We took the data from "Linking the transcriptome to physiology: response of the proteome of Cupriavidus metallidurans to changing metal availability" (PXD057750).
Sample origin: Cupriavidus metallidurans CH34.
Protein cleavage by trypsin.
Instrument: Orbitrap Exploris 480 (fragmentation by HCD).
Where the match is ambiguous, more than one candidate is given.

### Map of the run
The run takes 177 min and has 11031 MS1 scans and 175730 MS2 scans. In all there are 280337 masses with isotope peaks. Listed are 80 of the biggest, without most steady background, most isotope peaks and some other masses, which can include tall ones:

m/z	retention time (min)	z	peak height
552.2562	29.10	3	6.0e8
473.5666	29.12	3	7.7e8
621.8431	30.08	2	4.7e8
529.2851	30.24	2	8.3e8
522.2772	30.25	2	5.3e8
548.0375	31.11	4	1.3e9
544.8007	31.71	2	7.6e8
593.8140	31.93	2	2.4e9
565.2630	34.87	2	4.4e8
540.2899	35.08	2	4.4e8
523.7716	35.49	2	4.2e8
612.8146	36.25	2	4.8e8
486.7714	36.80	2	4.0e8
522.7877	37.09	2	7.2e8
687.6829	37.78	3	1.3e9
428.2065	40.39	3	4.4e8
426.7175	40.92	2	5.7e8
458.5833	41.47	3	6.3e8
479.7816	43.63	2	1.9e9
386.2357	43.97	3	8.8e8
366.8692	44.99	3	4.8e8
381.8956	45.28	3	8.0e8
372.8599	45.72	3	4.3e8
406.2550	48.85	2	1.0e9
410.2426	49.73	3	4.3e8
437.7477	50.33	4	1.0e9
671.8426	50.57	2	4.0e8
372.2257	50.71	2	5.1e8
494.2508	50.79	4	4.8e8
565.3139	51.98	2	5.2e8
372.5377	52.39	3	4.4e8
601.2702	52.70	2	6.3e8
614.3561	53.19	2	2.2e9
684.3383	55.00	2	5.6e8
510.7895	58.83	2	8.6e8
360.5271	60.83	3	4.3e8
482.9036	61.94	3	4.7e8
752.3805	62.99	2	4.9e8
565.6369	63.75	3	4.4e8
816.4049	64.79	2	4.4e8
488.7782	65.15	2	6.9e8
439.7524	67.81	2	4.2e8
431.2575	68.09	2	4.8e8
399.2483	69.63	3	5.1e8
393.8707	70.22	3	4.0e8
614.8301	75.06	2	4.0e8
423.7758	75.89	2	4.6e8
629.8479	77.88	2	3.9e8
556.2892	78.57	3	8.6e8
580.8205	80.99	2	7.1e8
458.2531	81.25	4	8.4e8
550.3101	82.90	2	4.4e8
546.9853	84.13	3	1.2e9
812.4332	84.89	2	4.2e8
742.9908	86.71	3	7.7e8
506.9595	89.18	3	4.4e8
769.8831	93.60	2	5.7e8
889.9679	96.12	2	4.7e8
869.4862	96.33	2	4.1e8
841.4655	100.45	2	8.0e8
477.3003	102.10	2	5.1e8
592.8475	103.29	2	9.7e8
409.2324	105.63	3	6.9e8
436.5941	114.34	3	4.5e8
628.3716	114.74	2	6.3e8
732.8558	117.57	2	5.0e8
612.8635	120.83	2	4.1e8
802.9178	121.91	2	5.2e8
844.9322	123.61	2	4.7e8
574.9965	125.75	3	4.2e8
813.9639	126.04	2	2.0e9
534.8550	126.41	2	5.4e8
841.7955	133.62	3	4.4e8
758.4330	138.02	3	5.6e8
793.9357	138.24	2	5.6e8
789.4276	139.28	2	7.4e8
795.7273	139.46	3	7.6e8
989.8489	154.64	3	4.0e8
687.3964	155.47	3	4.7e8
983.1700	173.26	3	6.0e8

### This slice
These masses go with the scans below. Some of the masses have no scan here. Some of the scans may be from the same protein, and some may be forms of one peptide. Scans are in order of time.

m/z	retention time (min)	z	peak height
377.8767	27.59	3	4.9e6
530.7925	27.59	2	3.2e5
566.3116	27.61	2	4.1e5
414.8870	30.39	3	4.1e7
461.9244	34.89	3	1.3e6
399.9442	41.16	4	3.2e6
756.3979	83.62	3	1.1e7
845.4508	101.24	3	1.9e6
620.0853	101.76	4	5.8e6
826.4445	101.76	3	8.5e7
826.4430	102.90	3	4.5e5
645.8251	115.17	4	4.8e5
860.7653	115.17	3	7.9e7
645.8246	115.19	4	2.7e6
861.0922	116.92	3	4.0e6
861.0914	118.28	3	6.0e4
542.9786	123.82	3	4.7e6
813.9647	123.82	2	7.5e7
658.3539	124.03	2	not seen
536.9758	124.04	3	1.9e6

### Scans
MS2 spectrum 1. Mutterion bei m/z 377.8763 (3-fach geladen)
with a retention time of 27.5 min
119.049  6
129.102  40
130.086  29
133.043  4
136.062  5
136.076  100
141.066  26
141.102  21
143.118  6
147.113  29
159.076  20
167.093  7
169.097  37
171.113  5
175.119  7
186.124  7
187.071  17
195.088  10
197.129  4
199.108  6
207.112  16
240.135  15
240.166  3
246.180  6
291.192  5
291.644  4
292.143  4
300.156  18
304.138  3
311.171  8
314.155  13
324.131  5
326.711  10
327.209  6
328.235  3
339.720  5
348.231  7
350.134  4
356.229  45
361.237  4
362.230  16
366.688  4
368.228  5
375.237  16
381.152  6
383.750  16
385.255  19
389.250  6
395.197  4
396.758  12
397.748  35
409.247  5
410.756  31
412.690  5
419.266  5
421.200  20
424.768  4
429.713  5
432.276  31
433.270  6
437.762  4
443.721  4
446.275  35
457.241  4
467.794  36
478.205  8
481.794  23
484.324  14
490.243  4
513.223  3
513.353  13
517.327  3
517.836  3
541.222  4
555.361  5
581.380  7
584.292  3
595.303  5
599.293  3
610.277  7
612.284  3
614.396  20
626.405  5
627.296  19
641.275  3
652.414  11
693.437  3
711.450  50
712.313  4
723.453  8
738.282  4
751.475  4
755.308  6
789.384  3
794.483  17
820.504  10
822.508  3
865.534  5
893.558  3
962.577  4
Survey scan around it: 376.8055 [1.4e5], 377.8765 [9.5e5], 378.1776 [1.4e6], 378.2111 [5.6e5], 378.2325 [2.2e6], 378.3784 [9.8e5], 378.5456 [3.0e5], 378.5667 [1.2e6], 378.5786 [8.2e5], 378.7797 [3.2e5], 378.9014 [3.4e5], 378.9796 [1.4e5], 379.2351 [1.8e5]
What each peak is: {"175.12": "y1", "385.26": "y3", "513.35": "y4", "614.40": "y5", "711.45": "y6", "356.23": "y6^2", "437.76": "y7^2", "187.07": "b2", "368.23": "y3-17", "693.44": "y6-18", "159.08": "a2", "350.13": "int. DAY", "136.08": "immonium Y"}
Top candidate: ADAYPTKPIR
Confidence: 0.99
From: Extra-cytoplasmic Solute Receptor protein (bug, Q1LIK9)

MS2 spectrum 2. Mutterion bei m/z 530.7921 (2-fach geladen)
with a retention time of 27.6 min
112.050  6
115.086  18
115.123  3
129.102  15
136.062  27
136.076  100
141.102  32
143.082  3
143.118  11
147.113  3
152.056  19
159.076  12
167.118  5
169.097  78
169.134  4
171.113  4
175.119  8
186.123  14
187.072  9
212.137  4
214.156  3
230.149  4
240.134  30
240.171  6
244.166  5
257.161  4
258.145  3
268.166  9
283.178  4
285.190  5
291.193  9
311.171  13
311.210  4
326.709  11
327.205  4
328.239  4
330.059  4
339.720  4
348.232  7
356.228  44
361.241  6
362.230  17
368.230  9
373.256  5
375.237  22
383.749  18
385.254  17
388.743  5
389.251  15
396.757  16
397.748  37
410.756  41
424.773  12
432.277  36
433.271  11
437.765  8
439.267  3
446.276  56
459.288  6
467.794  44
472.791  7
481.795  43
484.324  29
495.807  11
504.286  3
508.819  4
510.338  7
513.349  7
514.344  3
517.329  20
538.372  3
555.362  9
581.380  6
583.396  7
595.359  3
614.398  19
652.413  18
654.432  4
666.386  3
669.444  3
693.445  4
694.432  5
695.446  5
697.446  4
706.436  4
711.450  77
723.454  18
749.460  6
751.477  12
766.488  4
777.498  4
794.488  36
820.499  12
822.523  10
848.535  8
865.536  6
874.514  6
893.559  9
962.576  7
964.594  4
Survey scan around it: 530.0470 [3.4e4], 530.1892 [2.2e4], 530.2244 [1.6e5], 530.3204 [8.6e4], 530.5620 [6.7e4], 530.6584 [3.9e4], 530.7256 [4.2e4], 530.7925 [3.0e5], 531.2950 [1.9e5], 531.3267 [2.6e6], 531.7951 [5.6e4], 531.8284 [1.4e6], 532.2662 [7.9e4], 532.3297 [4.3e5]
Against scan 1, this peptide measures about 71.04 Da lighter. The two peak together, so the shorter may have broken off the longer in the ion source. Shared peaks include that scan's y1, y3, y4, y5, y6, y6^2 and y7^2.
What each peak is: {"175.12": "y1", "385.25": "y3", "513.35": "y4", "614.40": "y5", "711.45": "y6", "356.23": "y6^2", "874.51": "y7", "437.77": "y7^2", "187.07": "b2", "368.23": "y3-17", "693.45": "y6-18", "694.43": "y6-17", "159.08": "a2", "327.21": "int. PTK", "136.08": "immonium Y"}
Top candidate: DAYPTKPIR
Confidence: 0.99
From: Extra-cytoplasmic Solute Receptor protein (bug, Q1LIK9)

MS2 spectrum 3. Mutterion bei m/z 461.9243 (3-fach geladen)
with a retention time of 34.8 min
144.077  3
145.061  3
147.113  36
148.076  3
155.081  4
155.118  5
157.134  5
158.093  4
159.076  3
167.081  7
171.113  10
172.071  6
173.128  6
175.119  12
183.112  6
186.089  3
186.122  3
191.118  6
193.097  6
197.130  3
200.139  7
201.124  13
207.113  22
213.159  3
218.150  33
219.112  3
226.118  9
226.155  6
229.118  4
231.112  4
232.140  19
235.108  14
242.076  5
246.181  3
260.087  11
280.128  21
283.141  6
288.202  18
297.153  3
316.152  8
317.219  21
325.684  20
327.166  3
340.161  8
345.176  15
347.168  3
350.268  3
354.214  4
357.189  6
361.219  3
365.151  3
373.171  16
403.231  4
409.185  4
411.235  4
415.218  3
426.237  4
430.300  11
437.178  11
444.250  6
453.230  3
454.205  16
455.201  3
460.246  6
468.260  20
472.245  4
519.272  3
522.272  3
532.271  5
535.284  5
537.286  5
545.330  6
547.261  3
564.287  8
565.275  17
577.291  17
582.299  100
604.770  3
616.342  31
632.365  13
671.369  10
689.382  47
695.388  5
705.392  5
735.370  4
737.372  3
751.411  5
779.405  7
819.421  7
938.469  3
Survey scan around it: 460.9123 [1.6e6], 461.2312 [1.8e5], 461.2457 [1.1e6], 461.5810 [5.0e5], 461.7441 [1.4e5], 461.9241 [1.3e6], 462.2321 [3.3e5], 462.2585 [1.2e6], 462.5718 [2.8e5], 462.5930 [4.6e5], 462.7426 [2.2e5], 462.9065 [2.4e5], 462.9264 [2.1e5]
What each peak is: {"147.11": "y1", "218.15": "y2", "317.22": "y3", "430.30": "y4", "545.33": "y5", "632.37": "y6", "689.38": "y7", "226.16": "b2", "354.21": "b4", "411.24": "b5", "468.26": "b6", "582.30": "b7", "695.39": "b8", "200.14": "y2-18", "201.12": "y2-17", "671.37": "y7-18", "226.12": "b6-17^2", "564.29": "b7-18", "565.28": "b7-17", "283.14": "b7-17^2", "144.08": "int. GN-28", "145.06": "int. GS", "155.08": "int. PG", "171.11": "int. IG", "172.07": "int. GN", "186.09": "int. GAG", "213.16": "int. IV", "229.12": "int. DI", "242.08": "int. GSD-18", "260.09": "int. GSD", "316.15": "int. SDI", "340.16": "int. PGAGG", "373.17": "int. IGSD", "415.22": "int. SDIV", "454.21": "int. PGAGGN"}
Top candidate: KPGAGGNIGSDIVAK
Confidence: 0.99
From: Extra-cytoplasmic Solute Receptor protein (bug, Q1LIK9)

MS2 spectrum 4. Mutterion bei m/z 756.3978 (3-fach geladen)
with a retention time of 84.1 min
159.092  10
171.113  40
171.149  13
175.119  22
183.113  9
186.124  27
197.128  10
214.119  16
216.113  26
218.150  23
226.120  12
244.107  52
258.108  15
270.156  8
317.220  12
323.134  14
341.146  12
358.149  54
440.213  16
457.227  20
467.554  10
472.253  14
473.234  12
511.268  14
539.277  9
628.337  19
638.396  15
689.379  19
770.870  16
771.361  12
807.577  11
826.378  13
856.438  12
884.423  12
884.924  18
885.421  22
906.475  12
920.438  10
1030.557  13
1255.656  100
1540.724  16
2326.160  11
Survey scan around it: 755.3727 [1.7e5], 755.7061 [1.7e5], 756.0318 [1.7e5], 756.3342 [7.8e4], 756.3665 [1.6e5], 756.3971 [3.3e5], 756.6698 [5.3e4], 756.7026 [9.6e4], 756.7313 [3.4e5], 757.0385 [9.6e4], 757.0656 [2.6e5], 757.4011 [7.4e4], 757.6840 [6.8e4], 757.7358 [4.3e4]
Relative to scan 3, the neutral mass is about 883.42 Da heavier. Recurring here: that scan's y2, y3 and y7.
What each peak is: {"218.15": "y2", "317.22": "y3", "689.38": "y7", "1030.56": "y11", "1255.66": "y14", "628.34": "y14^2", "856.44": "y18^2", "244.11": "b2", "358.15": "b3", "457.23": "b4", "884.42": "b8", "216.11": "a2", "171.11": "int. IG", "186.12": "int. NV-28", "214.12": "int. NV", "226.12": "int. PGA", "159.09": "immonium W"}
Top candidate: GWNVVVDNKPGAGGNIGSDIVAK
Confidence: 0.90
From: Extra-cytoplasmic Solute Receptor protein (bug, Q1LIK9)

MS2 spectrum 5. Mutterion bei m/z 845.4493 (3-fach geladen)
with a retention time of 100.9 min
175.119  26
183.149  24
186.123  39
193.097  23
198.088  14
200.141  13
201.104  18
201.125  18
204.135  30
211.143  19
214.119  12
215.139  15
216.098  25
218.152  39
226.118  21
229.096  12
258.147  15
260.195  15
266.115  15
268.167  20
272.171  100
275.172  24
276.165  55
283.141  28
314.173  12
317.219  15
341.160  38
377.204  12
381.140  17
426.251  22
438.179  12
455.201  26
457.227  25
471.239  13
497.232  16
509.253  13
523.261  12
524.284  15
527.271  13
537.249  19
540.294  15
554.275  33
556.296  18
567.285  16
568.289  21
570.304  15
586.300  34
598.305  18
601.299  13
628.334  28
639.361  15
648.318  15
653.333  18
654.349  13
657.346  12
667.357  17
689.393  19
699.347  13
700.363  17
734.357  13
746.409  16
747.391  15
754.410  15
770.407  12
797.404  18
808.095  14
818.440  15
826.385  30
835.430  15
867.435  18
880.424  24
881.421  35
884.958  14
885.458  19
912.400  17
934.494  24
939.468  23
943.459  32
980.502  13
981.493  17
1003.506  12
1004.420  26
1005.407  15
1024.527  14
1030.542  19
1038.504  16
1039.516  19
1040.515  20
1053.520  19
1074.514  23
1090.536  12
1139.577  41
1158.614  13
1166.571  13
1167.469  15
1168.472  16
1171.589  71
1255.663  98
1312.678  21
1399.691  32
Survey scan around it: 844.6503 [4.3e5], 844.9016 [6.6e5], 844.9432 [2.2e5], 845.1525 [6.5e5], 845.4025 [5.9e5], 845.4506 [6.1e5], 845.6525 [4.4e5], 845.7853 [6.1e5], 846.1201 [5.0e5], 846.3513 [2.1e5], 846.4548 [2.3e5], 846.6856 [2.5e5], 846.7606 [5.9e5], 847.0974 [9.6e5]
Relative to scan 4, the neutral mass is about 267.15 Da heavier. Recurring here: scan 4's y2, y3, y7, y11, y14 and y14^2.
What each peak is: {"218.15": "y2", "317.22": "y3", "689.39": "y7", "1030.54": "y11", "1158.61": "y13", "1255.66": "y14", "628.33": "y14^2", "835.43": "y17^2", "884.96": "y18^2", "934.49": "y19^2", "211.14": "b2", "268.17": "b3", "568.29": "b5", "667.36": "b6", "980.50": "b9", "200.14": "y2-18", "201.13": "y2-17", "183.15": "a2", "540.29": "a5", "639.36": "a6", "885.46": "y18^2 isotope"}
Top candidate: LPGWNVVVDNK(cam)PGAGGNIGSDIVAK
Confidence: 0.70
Alternatives: another sequence or form [0.30]
From: Extra-cytoplasmic Solute Receptor protein (bug, Q1LIK9), if the peptide is right

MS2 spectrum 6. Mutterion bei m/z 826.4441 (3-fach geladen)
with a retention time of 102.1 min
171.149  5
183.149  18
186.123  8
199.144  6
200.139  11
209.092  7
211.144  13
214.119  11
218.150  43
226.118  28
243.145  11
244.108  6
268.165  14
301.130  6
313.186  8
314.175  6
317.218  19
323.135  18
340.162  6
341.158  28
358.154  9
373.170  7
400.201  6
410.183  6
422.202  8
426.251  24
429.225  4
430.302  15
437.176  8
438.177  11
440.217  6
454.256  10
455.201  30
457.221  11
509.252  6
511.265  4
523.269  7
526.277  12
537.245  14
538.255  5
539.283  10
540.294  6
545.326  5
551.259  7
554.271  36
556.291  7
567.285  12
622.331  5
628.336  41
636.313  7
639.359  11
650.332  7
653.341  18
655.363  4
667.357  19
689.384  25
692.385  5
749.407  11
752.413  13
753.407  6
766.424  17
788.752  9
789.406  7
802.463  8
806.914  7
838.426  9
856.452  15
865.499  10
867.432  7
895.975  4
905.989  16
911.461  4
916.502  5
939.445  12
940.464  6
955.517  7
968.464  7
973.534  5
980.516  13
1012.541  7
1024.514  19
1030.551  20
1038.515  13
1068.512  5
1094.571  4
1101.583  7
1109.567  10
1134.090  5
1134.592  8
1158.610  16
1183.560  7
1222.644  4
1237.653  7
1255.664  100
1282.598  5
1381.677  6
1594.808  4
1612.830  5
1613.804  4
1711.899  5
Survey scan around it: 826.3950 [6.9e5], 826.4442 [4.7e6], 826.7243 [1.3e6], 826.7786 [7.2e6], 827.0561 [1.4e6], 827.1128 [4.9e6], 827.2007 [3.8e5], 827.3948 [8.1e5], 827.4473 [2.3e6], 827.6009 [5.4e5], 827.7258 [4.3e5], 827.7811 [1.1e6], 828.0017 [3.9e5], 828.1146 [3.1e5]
Relative to scan 4, this peptide measures about 210.14 Da heavier. Recurring here: that scan's y2, y3, y7, y11, y14, y14^2 and y18^2. Shifted by that mass: that scan's b4 to 667.36 (b6 here), b8 to 1094.57 (b10 here).
What each peak is: {"218.15": "y2", "317.22": "y3", "430.30": "y4", "545.33": "y5", "689.38": "y7", "802.46": "y8", "916.50": "y9", "973.53": "y10", "1030.55": "y11", "1101.58": "y12", "1158.61": "y13", "1255.66": "y14", "628.34": "y14^2", "692.39": "y15^2", "749.41": "y16^2", "1612.83": "y17", "806.91": "y17^2", "1711.90": "y18", "856.45": "y18^2", "905.99": "y19^2", "955.52": "y20^2", "1012.54": "y21^2", "1134.09": "y23^2", "788.75": "y24^3", "211.14": "b2", "268.17": "b3", "667.36": "b6", "766.42": "b7", "865.50": "b8", "980.52": "b9", "1094.57": "b10", "1222.64": "b11", "838.43": "b17^2", "1024.51": "b21^2", "200.14": "y2-18", "1237.65": "y14-18", "1594.81": "y17-18", "551.26": "b5-17", "650.33": "b6-17", "183.15": "a2", "639.36": "a6", "171.15": "int. VV-28", "186.12": "int. NV-28", "199.14": "int. VV", "214.12": "int. NV", "226.12": "int. PGA", "243.15": "int. NK", "244.11": "int. GW", "301.13": "int. WN", "313.19": "int. NVV", "340.16": "int. PGAGG", "341.16": "int. PGW", "373.17": "int. IGSD", "400.20": "int. WNV", "455.20": "int. PGWN", "457.22": "int. GWNV", "554.27": "int. PGWNV", "653.34": "int. PGWNVV", "1134.59": "y23^2 isotope"}
Top candidate: LPGWNVVVDNKPGAGGNIGSDIVAK
Confidence: 0.99
From: Extra-cytoplasmic Solute Receptor protein (bug, Q1LIK9)

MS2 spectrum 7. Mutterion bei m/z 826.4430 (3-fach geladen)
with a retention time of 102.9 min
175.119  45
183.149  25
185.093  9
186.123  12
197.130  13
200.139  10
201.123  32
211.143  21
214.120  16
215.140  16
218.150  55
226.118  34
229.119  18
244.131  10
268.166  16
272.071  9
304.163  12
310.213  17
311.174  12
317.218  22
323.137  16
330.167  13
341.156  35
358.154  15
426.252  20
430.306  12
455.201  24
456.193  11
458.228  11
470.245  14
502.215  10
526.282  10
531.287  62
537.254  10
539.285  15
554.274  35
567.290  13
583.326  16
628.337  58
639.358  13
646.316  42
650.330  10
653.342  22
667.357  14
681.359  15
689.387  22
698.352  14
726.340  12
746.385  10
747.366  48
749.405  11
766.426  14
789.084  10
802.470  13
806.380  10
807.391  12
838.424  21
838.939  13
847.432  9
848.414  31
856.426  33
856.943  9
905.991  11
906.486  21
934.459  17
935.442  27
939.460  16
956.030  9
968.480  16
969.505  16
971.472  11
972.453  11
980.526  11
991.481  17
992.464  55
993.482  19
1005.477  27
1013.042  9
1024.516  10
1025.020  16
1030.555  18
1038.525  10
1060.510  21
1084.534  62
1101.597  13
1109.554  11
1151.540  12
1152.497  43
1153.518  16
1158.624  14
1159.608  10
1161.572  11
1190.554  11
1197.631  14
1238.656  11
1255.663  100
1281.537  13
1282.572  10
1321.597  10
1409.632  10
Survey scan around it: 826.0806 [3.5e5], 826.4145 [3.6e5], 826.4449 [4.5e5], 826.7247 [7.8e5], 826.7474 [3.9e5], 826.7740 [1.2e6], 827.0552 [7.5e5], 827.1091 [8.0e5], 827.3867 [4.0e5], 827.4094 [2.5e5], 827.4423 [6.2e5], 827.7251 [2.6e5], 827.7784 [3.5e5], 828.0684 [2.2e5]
Same precursor as scan 6. Recurring here: scan 6's y8, y11, y12, y13, y14, y14^2, y16^2 and y19^2.
What each peak is: {"218.15": "y2", "317.22": "y3", "430.31": "y4", "689.39": "y7", "802.47": "y8", "1030.56": "y11", "1101.60": "y12", "1158.62": "y13", "1255.66": "y14", "628.34": "y14^2", "749.41": "y16^2", "905.99": "y19^2", "211.14": "b2", "268.17": "b3", "667.36": "b6", "766.43": "b7", "980.53": "b9", "838.42": "b17^2", "1024.52": "b21^2", "200.14": "y2-18", "201.12": "y2-17", "1238.66": "y14-17", "650.33": "b6-17", "183.15": "a2", "226.12": "int. PGA", "358.15": "int. GWN", "455.20": "int. PGWN", "554.27": "int. PGWNV", "653.34": "int. PGWNVV", "906.49": "y19^2 isotope", "1025.02": "b21^2 isotope"}
Top candidate: LPGWNVVVDNKPGAGGNIGSDIVAK
Confidence: 0.99
From: Extra-cytoplasmic Solute Receptor protein (bug, Q1LIK9)

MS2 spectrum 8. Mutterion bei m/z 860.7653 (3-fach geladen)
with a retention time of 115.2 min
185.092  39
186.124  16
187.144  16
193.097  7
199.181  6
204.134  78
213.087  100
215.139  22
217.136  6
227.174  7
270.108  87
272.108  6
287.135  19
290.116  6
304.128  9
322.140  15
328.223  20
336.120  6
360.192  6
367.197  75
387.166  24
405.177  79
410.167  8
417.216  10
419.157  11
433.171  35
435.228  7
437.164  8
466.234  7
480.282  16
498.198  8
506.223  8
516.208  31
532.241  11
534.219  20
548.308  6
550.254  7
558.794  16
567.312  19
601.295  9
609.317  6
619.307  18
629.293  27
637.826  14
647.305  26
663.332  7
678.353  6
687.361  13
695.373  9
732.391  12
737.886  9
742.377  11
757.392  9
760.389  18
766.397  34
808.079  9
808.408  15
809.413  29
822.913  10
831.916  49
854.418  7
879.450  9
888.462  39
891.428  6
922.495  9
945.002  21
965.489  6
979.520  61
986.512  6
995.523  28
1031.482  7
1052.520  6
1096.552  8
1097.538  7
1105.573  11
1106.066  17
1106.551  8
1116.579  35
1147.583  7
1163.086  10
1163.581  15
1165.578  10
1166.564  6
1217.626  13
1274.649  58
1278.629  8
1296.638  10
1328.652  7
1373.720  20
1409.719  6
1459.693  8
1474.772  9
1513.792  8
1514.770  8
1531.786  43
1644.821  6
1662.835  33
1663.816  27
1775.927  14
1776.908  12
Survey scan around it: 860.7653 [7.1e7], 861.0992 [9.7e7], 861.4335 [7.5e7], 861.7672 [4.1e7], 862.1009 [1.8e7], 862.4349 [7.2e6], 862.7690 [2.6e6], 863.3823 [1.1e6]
What each peak is: {"204.13": "y2", "367.20": "y3", "480.28": "y4", "567.31": "y5", "695.37": "y6", "809.41": "y7", "922.50": "y8", "979.52": "y9", "1116.58": "y10", "558.79": "y10^2", "1217.63": "y11", "609.32": "y11^2", "1274.65": "y12", "637.83": "y12^2", "1373.72": "y13", "687.36": "y13^2", "1474.77": "y14", "737.89": "y14^2", "1531.79": "y15", "766.40": "y15^2", "1662.84": "y16", "831.92": "y16^2", "1775.93": "y17", "888.46": "y17^2", "945.00": "y18^2", "995.52": "y19^2", "1105.57": "y21^2", "1163.09": "y22^2", "808.08": "y23^3", "186.12": "y2-18", "1514.77": "y15-17", "757.39": "y15-18^2", "1644.82": "y16-18", "822.91": "y16-18^2", "879.45": "y17-18^2", "986.51": "y19-18^2", "1096.55": "y21-18^2", "410.17": "b5-18", "1031.48": "b10-18", "185.09": "int. PD-28", "187.14": "int. TL-28", "199.18": "int. LL-28", "213.09": "int. PD", "215.14": "int. TL", "227.17": "int. LL", "270.11": "int. PDG", "272.11": "int. MGT-18", "290.12": "int. MGT", "304.13": "int. GYT-18", "322.14": "int. GYT", "328.22": "int. TLL", "336.12": "int. DGY", "433.17": "int. PDGY", "437.16": "int. DGYT", "534.22": "int. PDGYT", "647.31": "int. PDGYTL", "808.41": "y23^3 isotope", "1106.07": "y21^2 isotope", "1163.58": "y22^2 isotope"}
Top candidate: SAPDGYTLLMGTVGTHGINQSLYGK
Confidence: 0.99
From: Extra-cytoplasmic Solute Receptor protein (bug, Q1LIK9)

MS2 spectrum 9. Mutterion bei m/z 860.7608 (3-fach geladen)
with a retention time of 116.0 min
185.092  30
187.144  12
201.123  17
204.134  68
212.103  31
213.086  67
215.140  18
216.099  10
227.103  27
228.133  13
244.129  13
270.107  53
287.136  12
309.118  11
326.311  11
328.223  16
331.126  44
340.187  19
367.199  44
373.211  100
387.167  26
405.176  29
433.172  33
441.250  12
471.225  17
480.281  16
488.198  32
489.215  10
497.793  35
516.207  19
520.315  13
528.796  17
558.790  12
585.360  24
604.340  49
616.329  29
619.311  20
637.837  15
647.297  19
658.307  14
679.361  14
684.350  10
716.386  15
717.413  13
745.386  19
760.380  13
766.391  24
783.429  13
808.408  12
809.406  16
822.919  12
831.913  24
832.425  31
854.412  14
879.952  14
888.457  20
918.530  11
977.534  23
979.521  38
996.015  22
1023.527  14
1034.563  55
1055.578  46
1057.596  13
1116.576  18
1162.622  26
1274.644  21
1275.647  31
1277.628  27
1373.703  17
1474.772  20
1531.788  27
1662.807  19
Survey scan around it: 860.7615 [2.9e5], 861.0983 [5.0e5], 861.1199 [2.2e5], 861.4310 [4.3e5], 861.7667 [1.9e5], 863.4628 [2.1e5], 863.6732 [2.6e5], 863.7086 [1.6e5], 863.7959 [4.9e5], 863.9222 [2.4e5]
Same precursor as scan 8. The peaks in common include that scan's y12^2, y13, y14, y15, y15^2, y16, y16^2 and y17^2.
What each peak is: {"204.13": "y2", "367.20": "y3", "480.28": "y4", "809.41": "y7", "979.52": "y9", "1116.58": "y10", "558.79": "y10^2", "1274.64": "y12", "637.84": "y12^2", "1373.70": "y13", "1474.77": "y14", "1531.79": "y15", "766.39": "y15^2", "1662.81": "y16", "831.91": "y16^2", "888.46": "y17^2", "822.92": "y16-18^2", "879.95": "y17-17^2", "228.13": "a3", "270.11": "int. PDG", "328.22": "int. TLL", "433.17": "int. PDGY", "1275.65": "y12 isotope"}
Top candidate: SAPDGYTLLMGTVGTHGINQSLYGK
Confidence: 0.99
From: Extra-cytoplasmic Solute Receptor protein (bug, Q1LIK9)

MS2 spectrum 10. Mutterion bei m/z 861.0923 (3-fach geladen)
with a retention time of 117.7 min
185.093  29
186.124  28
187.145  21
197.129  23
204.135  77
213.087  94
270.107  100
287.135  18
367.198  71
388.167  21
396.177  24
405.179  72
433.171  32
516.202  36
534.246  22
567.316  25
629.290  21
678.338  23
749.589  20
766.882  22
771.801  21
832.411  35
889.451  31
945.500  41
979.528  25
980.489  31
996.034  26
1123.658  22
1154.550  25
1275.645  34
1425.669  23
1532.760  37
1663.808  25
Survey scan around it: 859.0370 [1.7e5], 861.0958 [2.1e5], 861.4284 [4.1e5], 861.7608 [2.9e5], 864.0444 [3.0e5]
Compared with scan 8, the neutral mass is about 0.98 Da heavier. Shared peaks include that scan's y2, y3 and y5. Moved by the same mass, divided by the ion's charge: that scan's y9 to 980.49, y12 to 1275.65, y15 to 1532.76, y15^2 to 766.88, y16 to 1663.81.
What each peak is: {"204.14": "y2", "367.20": "y3", "567.32": "y5", "980.49": "y9", "1275.65": "y12", "1532.76": "y15", "766.88": "y15^2", "1663.81": "y16", "832.41": "y16^2", "945.50": "y18^2", "996.03": "y19^2", "186.12": "y2-18", "678.34": "y6-17", "1154.55": "y22-18^2", "185.09": "int. PD-28", "213.09": "int. PD", "270.11": "int. PDG", "433.17": "int. PDGY"}
Top candidate: SAPDGYTLLMGTVGTHGIN(deam)QSLYGK
Confidence: 0.60
Alternatives: SAPDGYTLLMGTVGTHGINQ(deam)SLYGK [0.10]; another sequence or form [0.30]
The doubt is over which residue is modified.
From: Extra-cytoplasmic Solute Receptor protein (bug, Q1LIK9), if the peptide is right

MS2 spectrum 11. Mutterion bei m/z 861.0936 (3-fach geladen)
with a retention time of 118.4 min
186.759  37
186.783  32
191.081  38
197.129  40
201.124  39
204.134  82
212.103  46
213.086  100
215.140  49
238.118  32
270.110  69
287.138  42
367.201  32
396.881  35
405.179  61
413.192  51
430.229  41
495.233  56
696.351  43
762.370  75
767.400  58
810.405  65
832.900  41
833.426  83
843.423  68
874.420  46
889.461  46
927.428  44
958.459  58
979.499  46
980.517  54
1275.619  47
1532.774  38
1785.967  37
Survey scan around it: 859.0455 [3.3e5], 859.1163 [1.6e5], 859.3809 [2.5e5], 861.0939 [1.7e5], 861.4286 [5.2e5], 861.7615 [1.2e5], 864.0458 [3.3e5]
Compared with scan 8, the neutral mass is about 0.98 Da heavier. The peaks in common include scan 8's y2 and y3. Shifted by that mass: that scan's y7 to 810.41, y9 to 980.52, y12 to 1275.62, y15 to 1532.77.
What each peak is: {"204.13": "y2", "367.20": "y3", "810.41": "y7", "980.52": "y9", "1275.62": "y12", "1532.77": "y15", "238.12": "b3-18", "270.11": "int. PDG"}
Top candidate: SAPDGYTLLMGTVGTHGIN(deam)QSLYGK
Confidence: 0.50
Alternatives: SAPDGYTLLMGTVGTHGINQ(deam)SLYGK [0.35]
The doubt is over which residue is modified.
From: Extra-cytoplasmic Solute Receptor protein (bug, Q1LIK9)

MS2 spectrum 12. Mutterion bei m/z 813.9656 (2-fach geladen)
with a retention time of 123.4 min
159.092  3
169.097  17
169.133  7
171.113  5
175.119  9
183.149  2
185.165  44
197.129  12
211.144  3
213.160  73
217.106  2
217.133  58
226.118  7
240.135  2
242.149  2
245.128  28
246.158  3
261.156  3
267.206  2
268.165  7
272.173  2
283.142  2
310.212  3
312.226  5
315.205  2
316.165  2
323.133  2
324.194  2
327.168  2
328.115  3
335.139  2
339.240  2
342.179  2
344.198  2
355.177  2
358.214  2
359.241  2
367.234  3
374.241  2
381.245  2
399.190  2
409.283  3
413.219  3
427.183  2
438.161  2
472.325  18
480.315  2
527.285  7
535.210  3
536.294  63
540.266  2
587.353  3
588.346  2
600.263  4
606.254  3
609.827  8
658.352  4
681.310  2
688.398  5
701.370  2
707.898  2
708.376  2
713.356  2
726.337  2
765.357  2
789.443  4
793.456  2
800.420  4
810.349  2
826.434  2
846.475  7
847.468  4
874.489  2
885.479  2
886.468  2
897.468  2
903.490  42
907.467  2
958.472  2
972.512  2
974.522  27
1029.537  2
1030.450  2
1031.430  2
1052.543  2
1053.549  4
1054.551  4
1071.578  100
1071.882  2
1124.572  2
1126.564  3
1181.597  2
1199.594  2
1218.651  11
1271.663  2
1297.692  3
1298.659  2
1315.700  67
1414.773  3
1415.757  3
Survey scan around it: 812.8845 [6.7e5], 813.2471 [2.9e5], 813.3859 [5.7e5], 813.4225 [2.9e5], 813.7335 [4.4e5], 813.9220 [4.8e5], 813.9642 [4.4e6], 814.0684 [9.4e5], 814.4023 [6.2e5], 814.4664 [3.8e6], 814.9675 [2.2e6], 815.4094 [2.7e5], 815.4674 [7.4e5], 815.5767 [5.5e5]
What each peak is: {"175.12": "y1", "246.16": "y2", "359.24": "y3", "472.33": "y4", "587.35": "y5", "688.40": "y6", "789.44": "y7", "846.48": "y8", "903.49": "y9", "974.52": "y10", "1071.58": "y11", "536.29": "y11^2", "1218.65": "y12", "609.83": "y12^2", "1315.70": "y13", "658.35": "y13^2", "1414.77": "y14", "707.90": "y14^2", "213.16": "b2", "312.23": "b3", "409.28": "b4", "885.48": "y9-18", "886.47": "y9-17", "1054.55": "y11-17", "527.29": "y11-18^2", "1297.69": "y13-18", "1298.66": "y13-17", "185.17": "a2", "169.10": "int. PA", "169.13": "int. VP-28", "197.13": "int. VP", "217.13": "int. PF-28", "226.12": "int. PAG", "245.13": "int. PF", "283.14": "int. PAGG", "316.17": "int. FPA", "342.18": "int. PFP", "344.20": "int. VPF", "413.22": "int. PFPA"}
Top candidate: LVVPFPAGGTTDILAR
Confidence: 0.99
From: Extra-cytoplasmic Solute Receptor protein (bug, Q1LIK9)

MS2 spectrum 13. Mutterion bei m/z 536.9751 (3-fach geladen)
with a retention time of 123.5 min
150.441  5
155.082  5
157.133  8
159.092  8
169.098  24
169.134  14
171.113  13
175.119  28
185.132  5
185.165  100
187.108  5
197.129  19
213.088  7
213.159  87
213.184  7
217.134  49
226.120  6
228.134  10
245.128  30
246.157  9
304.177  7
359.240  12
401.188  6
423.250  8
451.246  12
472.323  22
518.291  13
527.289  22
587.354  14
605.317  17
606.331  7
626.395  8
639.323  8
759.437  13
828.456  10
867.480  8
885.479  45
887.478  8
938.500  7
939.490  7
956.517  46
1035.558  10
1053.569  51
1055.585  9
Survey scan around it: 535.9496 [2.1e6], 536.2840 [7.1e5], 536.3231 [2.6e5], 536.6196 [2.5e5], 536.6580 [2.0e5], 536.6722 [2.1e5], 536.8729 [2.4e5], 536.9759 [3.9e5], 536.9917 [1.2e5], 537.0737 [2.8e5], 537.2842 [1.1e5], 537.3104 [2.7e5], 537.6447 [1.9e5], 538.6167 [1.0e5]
What each peak is: {"175.12": "y1", "246.16": "y2", "359.24": "y3", "472.32": "y4", "587.35": "y5", "828.46": "y8", "885.48": "y9", "956.52": "y10", "1053.57": "y11", "527.29": "y11^2", "213.16": "b2", "938.50": "y10-18", "939.49": "y10-17", "1035.56": "y11-18", "185.17": "a2", "169.10": "int. PA", "169.13": "int. VP-28", "197.13": "int. VP", "217.13": "int. PF-28", "226.12": "int. PAG", "245.13": "int. PF"}
Top candidate: LVVPFPAGGT(-h2o)TDILAR
Confidence: 0.45
Alternatives: LVVPFPAGGTT(-h2o)DILAR [0.45]
The doubt is over which residue is modified.
From: Extra-cytoplasmic Solute Receptor protein (bug, Q1LIK9)

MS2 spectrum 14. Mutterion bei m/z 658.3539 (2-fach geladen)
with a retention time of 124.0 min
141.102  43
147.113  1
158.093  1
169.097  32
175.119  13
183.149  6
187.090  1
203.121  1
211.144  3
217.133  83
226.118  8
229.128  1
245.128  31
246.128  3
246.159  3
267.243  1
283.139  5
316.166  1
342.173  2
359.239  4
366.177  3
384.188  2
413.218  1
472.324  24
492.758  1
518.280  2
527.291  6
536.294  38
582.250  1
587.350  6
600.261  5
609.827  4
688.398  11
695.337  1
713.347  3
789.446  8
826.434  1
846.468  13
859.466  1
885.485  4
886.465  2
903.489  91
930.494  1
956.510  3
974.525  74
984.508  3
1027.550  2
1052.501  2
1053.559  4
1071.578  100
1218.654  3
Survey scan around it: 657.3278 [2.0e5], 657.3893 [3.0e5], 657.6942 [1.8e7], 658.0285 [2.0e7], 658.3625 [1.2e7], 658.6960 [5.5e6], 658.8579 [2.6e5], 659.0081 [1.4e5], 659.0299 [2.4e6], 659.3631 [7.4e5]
Against scan 12, the neutral mass is about 311.22 Da lighter. Recurring here: that scan's y7, y8, y9, y10, y11, y11^2, y12 and y12^2.
What each peak is: {"175.12": "y1", "246.16": "y2", "359.24": "y3", "472.32": "y4", "587.35": "y5", "688.40": "y6", "789.45": "y7", "846.47": "y8", "903.49": "y9", "974.53": "y10", "1071.58": "y11", "536.29": "y11^2", "1218.65": "y12", "609.83": "y12^2", "245.13": "b2", "413.22": "b4", "158.09": "y1-17", "229.13": "y2-17", "885.49": "y9-18", "886.47": "y9-17", "956.51": "y10-18", "1053.56": "y11-18", "527.29": "y11-18^2", "217.13": "a2", "141.10": "int. PA-28", "169.10": "int. PA", "226.12": "int. PAG", "283.14": "int. PAGG", "316.17": "int. FPA", "384.19": "int. PAGGT"}
Top candidate: PFPAGGTTDILAR
Confidence: 0.99
From: Extra-cytoplasmic Solute Receptor protein (bug, Q1LIK9)

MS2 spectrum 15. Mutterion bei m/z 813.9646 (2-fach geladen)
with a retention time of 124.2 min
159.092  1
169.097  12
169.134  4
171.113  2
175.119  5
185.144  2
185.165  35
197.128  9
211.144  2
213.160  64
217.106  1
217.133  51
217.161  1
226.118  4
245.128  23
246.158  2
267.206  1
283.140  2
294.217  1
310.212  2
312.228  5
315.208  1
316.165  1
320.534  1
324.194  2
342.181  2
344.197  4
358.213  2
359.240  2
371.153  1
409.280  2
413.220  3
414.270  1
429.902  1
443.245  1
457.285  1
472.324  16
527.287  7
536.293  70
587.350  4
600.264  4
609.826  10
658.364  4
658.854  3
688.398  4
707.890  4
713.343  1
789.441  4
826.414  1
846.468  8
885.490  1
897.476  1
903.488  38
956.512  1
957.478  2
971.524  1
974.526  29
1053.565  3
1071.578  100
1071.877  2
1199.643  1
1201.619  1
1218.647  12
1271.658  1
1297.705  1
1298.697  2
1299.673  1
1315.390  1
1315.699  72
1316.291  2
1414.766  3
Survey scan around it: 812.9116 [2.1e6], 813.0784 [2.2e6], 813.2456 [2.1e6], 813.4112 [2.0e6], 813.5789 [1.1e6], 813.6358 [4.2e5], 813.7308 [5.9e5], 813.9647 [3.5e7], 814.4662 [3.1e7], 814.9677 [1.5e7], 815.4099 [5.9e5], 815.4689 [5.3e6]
The same precursor as scan 12. The peaks in common include scan 12's y10, y11, y11^2, y12, y12^2, y13, y14 and y14^2.
What each peak is: {"175.12": "y1", "246.16": "y2", "359.24": "y3", "472.32": "y4", "587.35": "y5", "688.40": "y6", "789.44": "y7", "846.47": "y8", "903.49": "y9", "974.53": "y10", "1071.58": "y11", "536.29": "y11^2", "1218.65": "y12", "609.83": "y12^2", "1315.70": "y13", "1414.77": "y14", "707.89": "y14^2", "213.16": "b2", "312.23": "b3", "409.28": "b4", "443.25": "y9-18^2", "956.51": "y10-18", "1053.57": "y11-18", "527.29": "y11-18^2", "1201.62": "y12-17", "294.22": "b3-18", "185.17": "a2", "169.10": "int. PA", "169.13": "int. VP-28", "197.13": "int. VP", "217.13": "int. PF-28", "226.12": "int. PAG", "245.13": "int. PF", "283.14": "int. PAGG", "316.17": "int. FPA", "342.18": "int. PFP", "344.20": "int. VPF", "413.22": "int. PFPA"}
Top candidate: LVVPFPAGGTTDILAR
Confidence: 0.99
From: Extra-cytoplasmic Solute Receptor protein (bug, Q1LIK9)

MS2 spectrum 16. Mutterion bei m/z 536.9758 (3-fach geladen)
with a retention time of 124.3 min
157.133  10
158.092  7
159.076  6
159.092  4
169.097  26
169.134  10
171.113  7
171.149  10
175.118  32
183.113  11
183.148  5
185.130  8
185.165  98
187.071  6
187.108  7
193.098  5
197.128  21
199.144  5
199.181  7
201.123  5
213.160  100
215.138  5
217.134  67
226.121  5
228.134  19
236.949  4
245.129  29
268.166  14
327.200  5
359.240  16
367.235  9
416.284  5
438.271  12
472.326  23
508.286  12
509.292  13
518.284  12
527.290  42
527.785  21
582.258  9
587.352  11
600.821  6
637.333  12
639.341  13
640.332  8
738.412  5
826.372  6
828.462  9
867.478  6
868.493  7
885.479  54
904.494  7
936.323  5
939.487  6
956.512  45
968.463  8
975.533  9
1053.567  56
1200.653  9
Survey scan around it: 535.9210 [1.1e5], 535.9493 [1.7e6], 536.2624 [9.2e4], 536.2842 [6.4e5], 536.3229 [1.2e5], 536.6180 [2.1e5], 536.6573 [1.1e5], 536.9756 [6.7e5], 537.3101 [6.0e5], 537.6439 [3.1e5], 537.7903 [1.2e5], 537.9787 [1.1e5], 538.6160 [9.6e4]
Compared with scan 15, this peptide measures about 18.01 Da lighter. Shared peaks include that scan's b2, y1, y3, y4 and y5. Shifted by that mass, divided by the ion's charge: scan 15's y8 to 828.46, y9 to 885.48, y10 to 956.51, y11 to 1053.57, y11^2 to 527.29.
What each peak is: {"175.12": "y1", "359.24": "y3", "472.33": "y4", "587.35": "y5", "828.46": "y8", "885.48": "y9", "956.51": "y10", "1053.57": "y11", "527.29": "y11^2", "1200.65": "y12", "600.82": "y12^2", "213.16": "b2", "158.09": "y1-17", "867.48": "y9-18", "939.49": "y10-17", "518.28": "y11-18^2", "640.33": "y13-18^2", "185.17": "a2", "157.13": "int. LA-28", "169.10": "int. PA", "169.13": "int. VP-28", "171.15": "int. VV-28", "185.13": "int. LA", "197.13": "int. VP", "199.14": "int. VV", "217.13": "int. PF-28", "226.12": "int. PAG", "245.13": "int. PF"}
Top candidate: LVVPFPAGGT(-h2o)TDILAR
Confidence: 0.50
Alternatives: LVVPFPAGGTT(-h2o)DILAR [0.35]; another sequence or form [0.15]
The doubt is over which residue is modified.
From: Extra-cytoplasmic Solute Receptor protein (bug, Q1LIK9)

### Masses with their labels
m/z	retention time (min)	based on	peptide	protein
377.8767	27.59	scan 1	ADAYPTKPIR	bug
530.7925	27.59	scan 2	DAYPTKPIR	bug
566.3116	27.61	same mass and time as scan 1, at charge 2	ADAYPTKPIR	bug
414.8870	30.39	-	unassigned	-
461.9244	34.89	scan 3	KPGAGGNIGSDIVAK	bug
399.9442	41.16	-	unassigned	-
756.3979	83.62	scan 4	GWNVVVDNKPGAGGNIGSDIVAK	bug
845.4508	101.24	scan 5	LPGWNVVVDNK(cam)PGAGGNIGSDIVAK (uncertain)	bug, if the peptide is right
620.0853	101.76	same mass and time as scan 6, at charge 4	LPGWNVVVDNKPGAGGNIGSDIVAK	bug
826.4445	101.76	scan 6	LPGWNVVVDNKPGAGGNIGSDIVAK	bug
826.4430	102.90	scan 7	LPGWNVVVDNKPGAGGNIGSDIVAK	bug
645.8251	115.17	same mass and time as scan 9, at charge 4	SAPDGYTLLMGTVGTHGINQSLYGK	bug
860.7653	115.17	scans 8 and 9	SAPDGYTLLMGTVGTHGINQSLYGK	bug
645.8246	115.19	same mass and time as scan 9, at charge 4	SAPDGYTLLMGTVGTHGINQSLYGK	bug
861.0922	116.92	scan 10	SAPDGYTLLMGTVGTHGIN(deam)QSLYGK (uncertain)	bug, if the peptide is right
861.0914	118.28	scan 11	SAPDGYTLLMGTVGTHGIN(deam)QSLYGK (site uncertain)	bug
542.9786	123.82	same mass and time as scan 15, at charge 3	LVVPFPAGGTTDILAR	bug
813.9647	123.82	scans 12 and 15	LVVPFPAGGTTDILAR	bug
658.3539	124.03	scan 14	PFPAGGTTDILAR	bug
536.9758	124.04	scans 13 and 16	LVVPFPAGGT(-h2o)TDILAR (site uncertain)	bug

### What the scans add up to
- Scans 1, 2, 3, 4, 6, 7, 8, 9, 11, 12, 13, 14, 15 and 16: 8 peptides of Extra-cytoplasmic Solute Receptor protein (bug, Q1LIK9). These scans cover residues 28-53 and 62-111 of its 333 residues. Scans 5 and 10 may belong here too.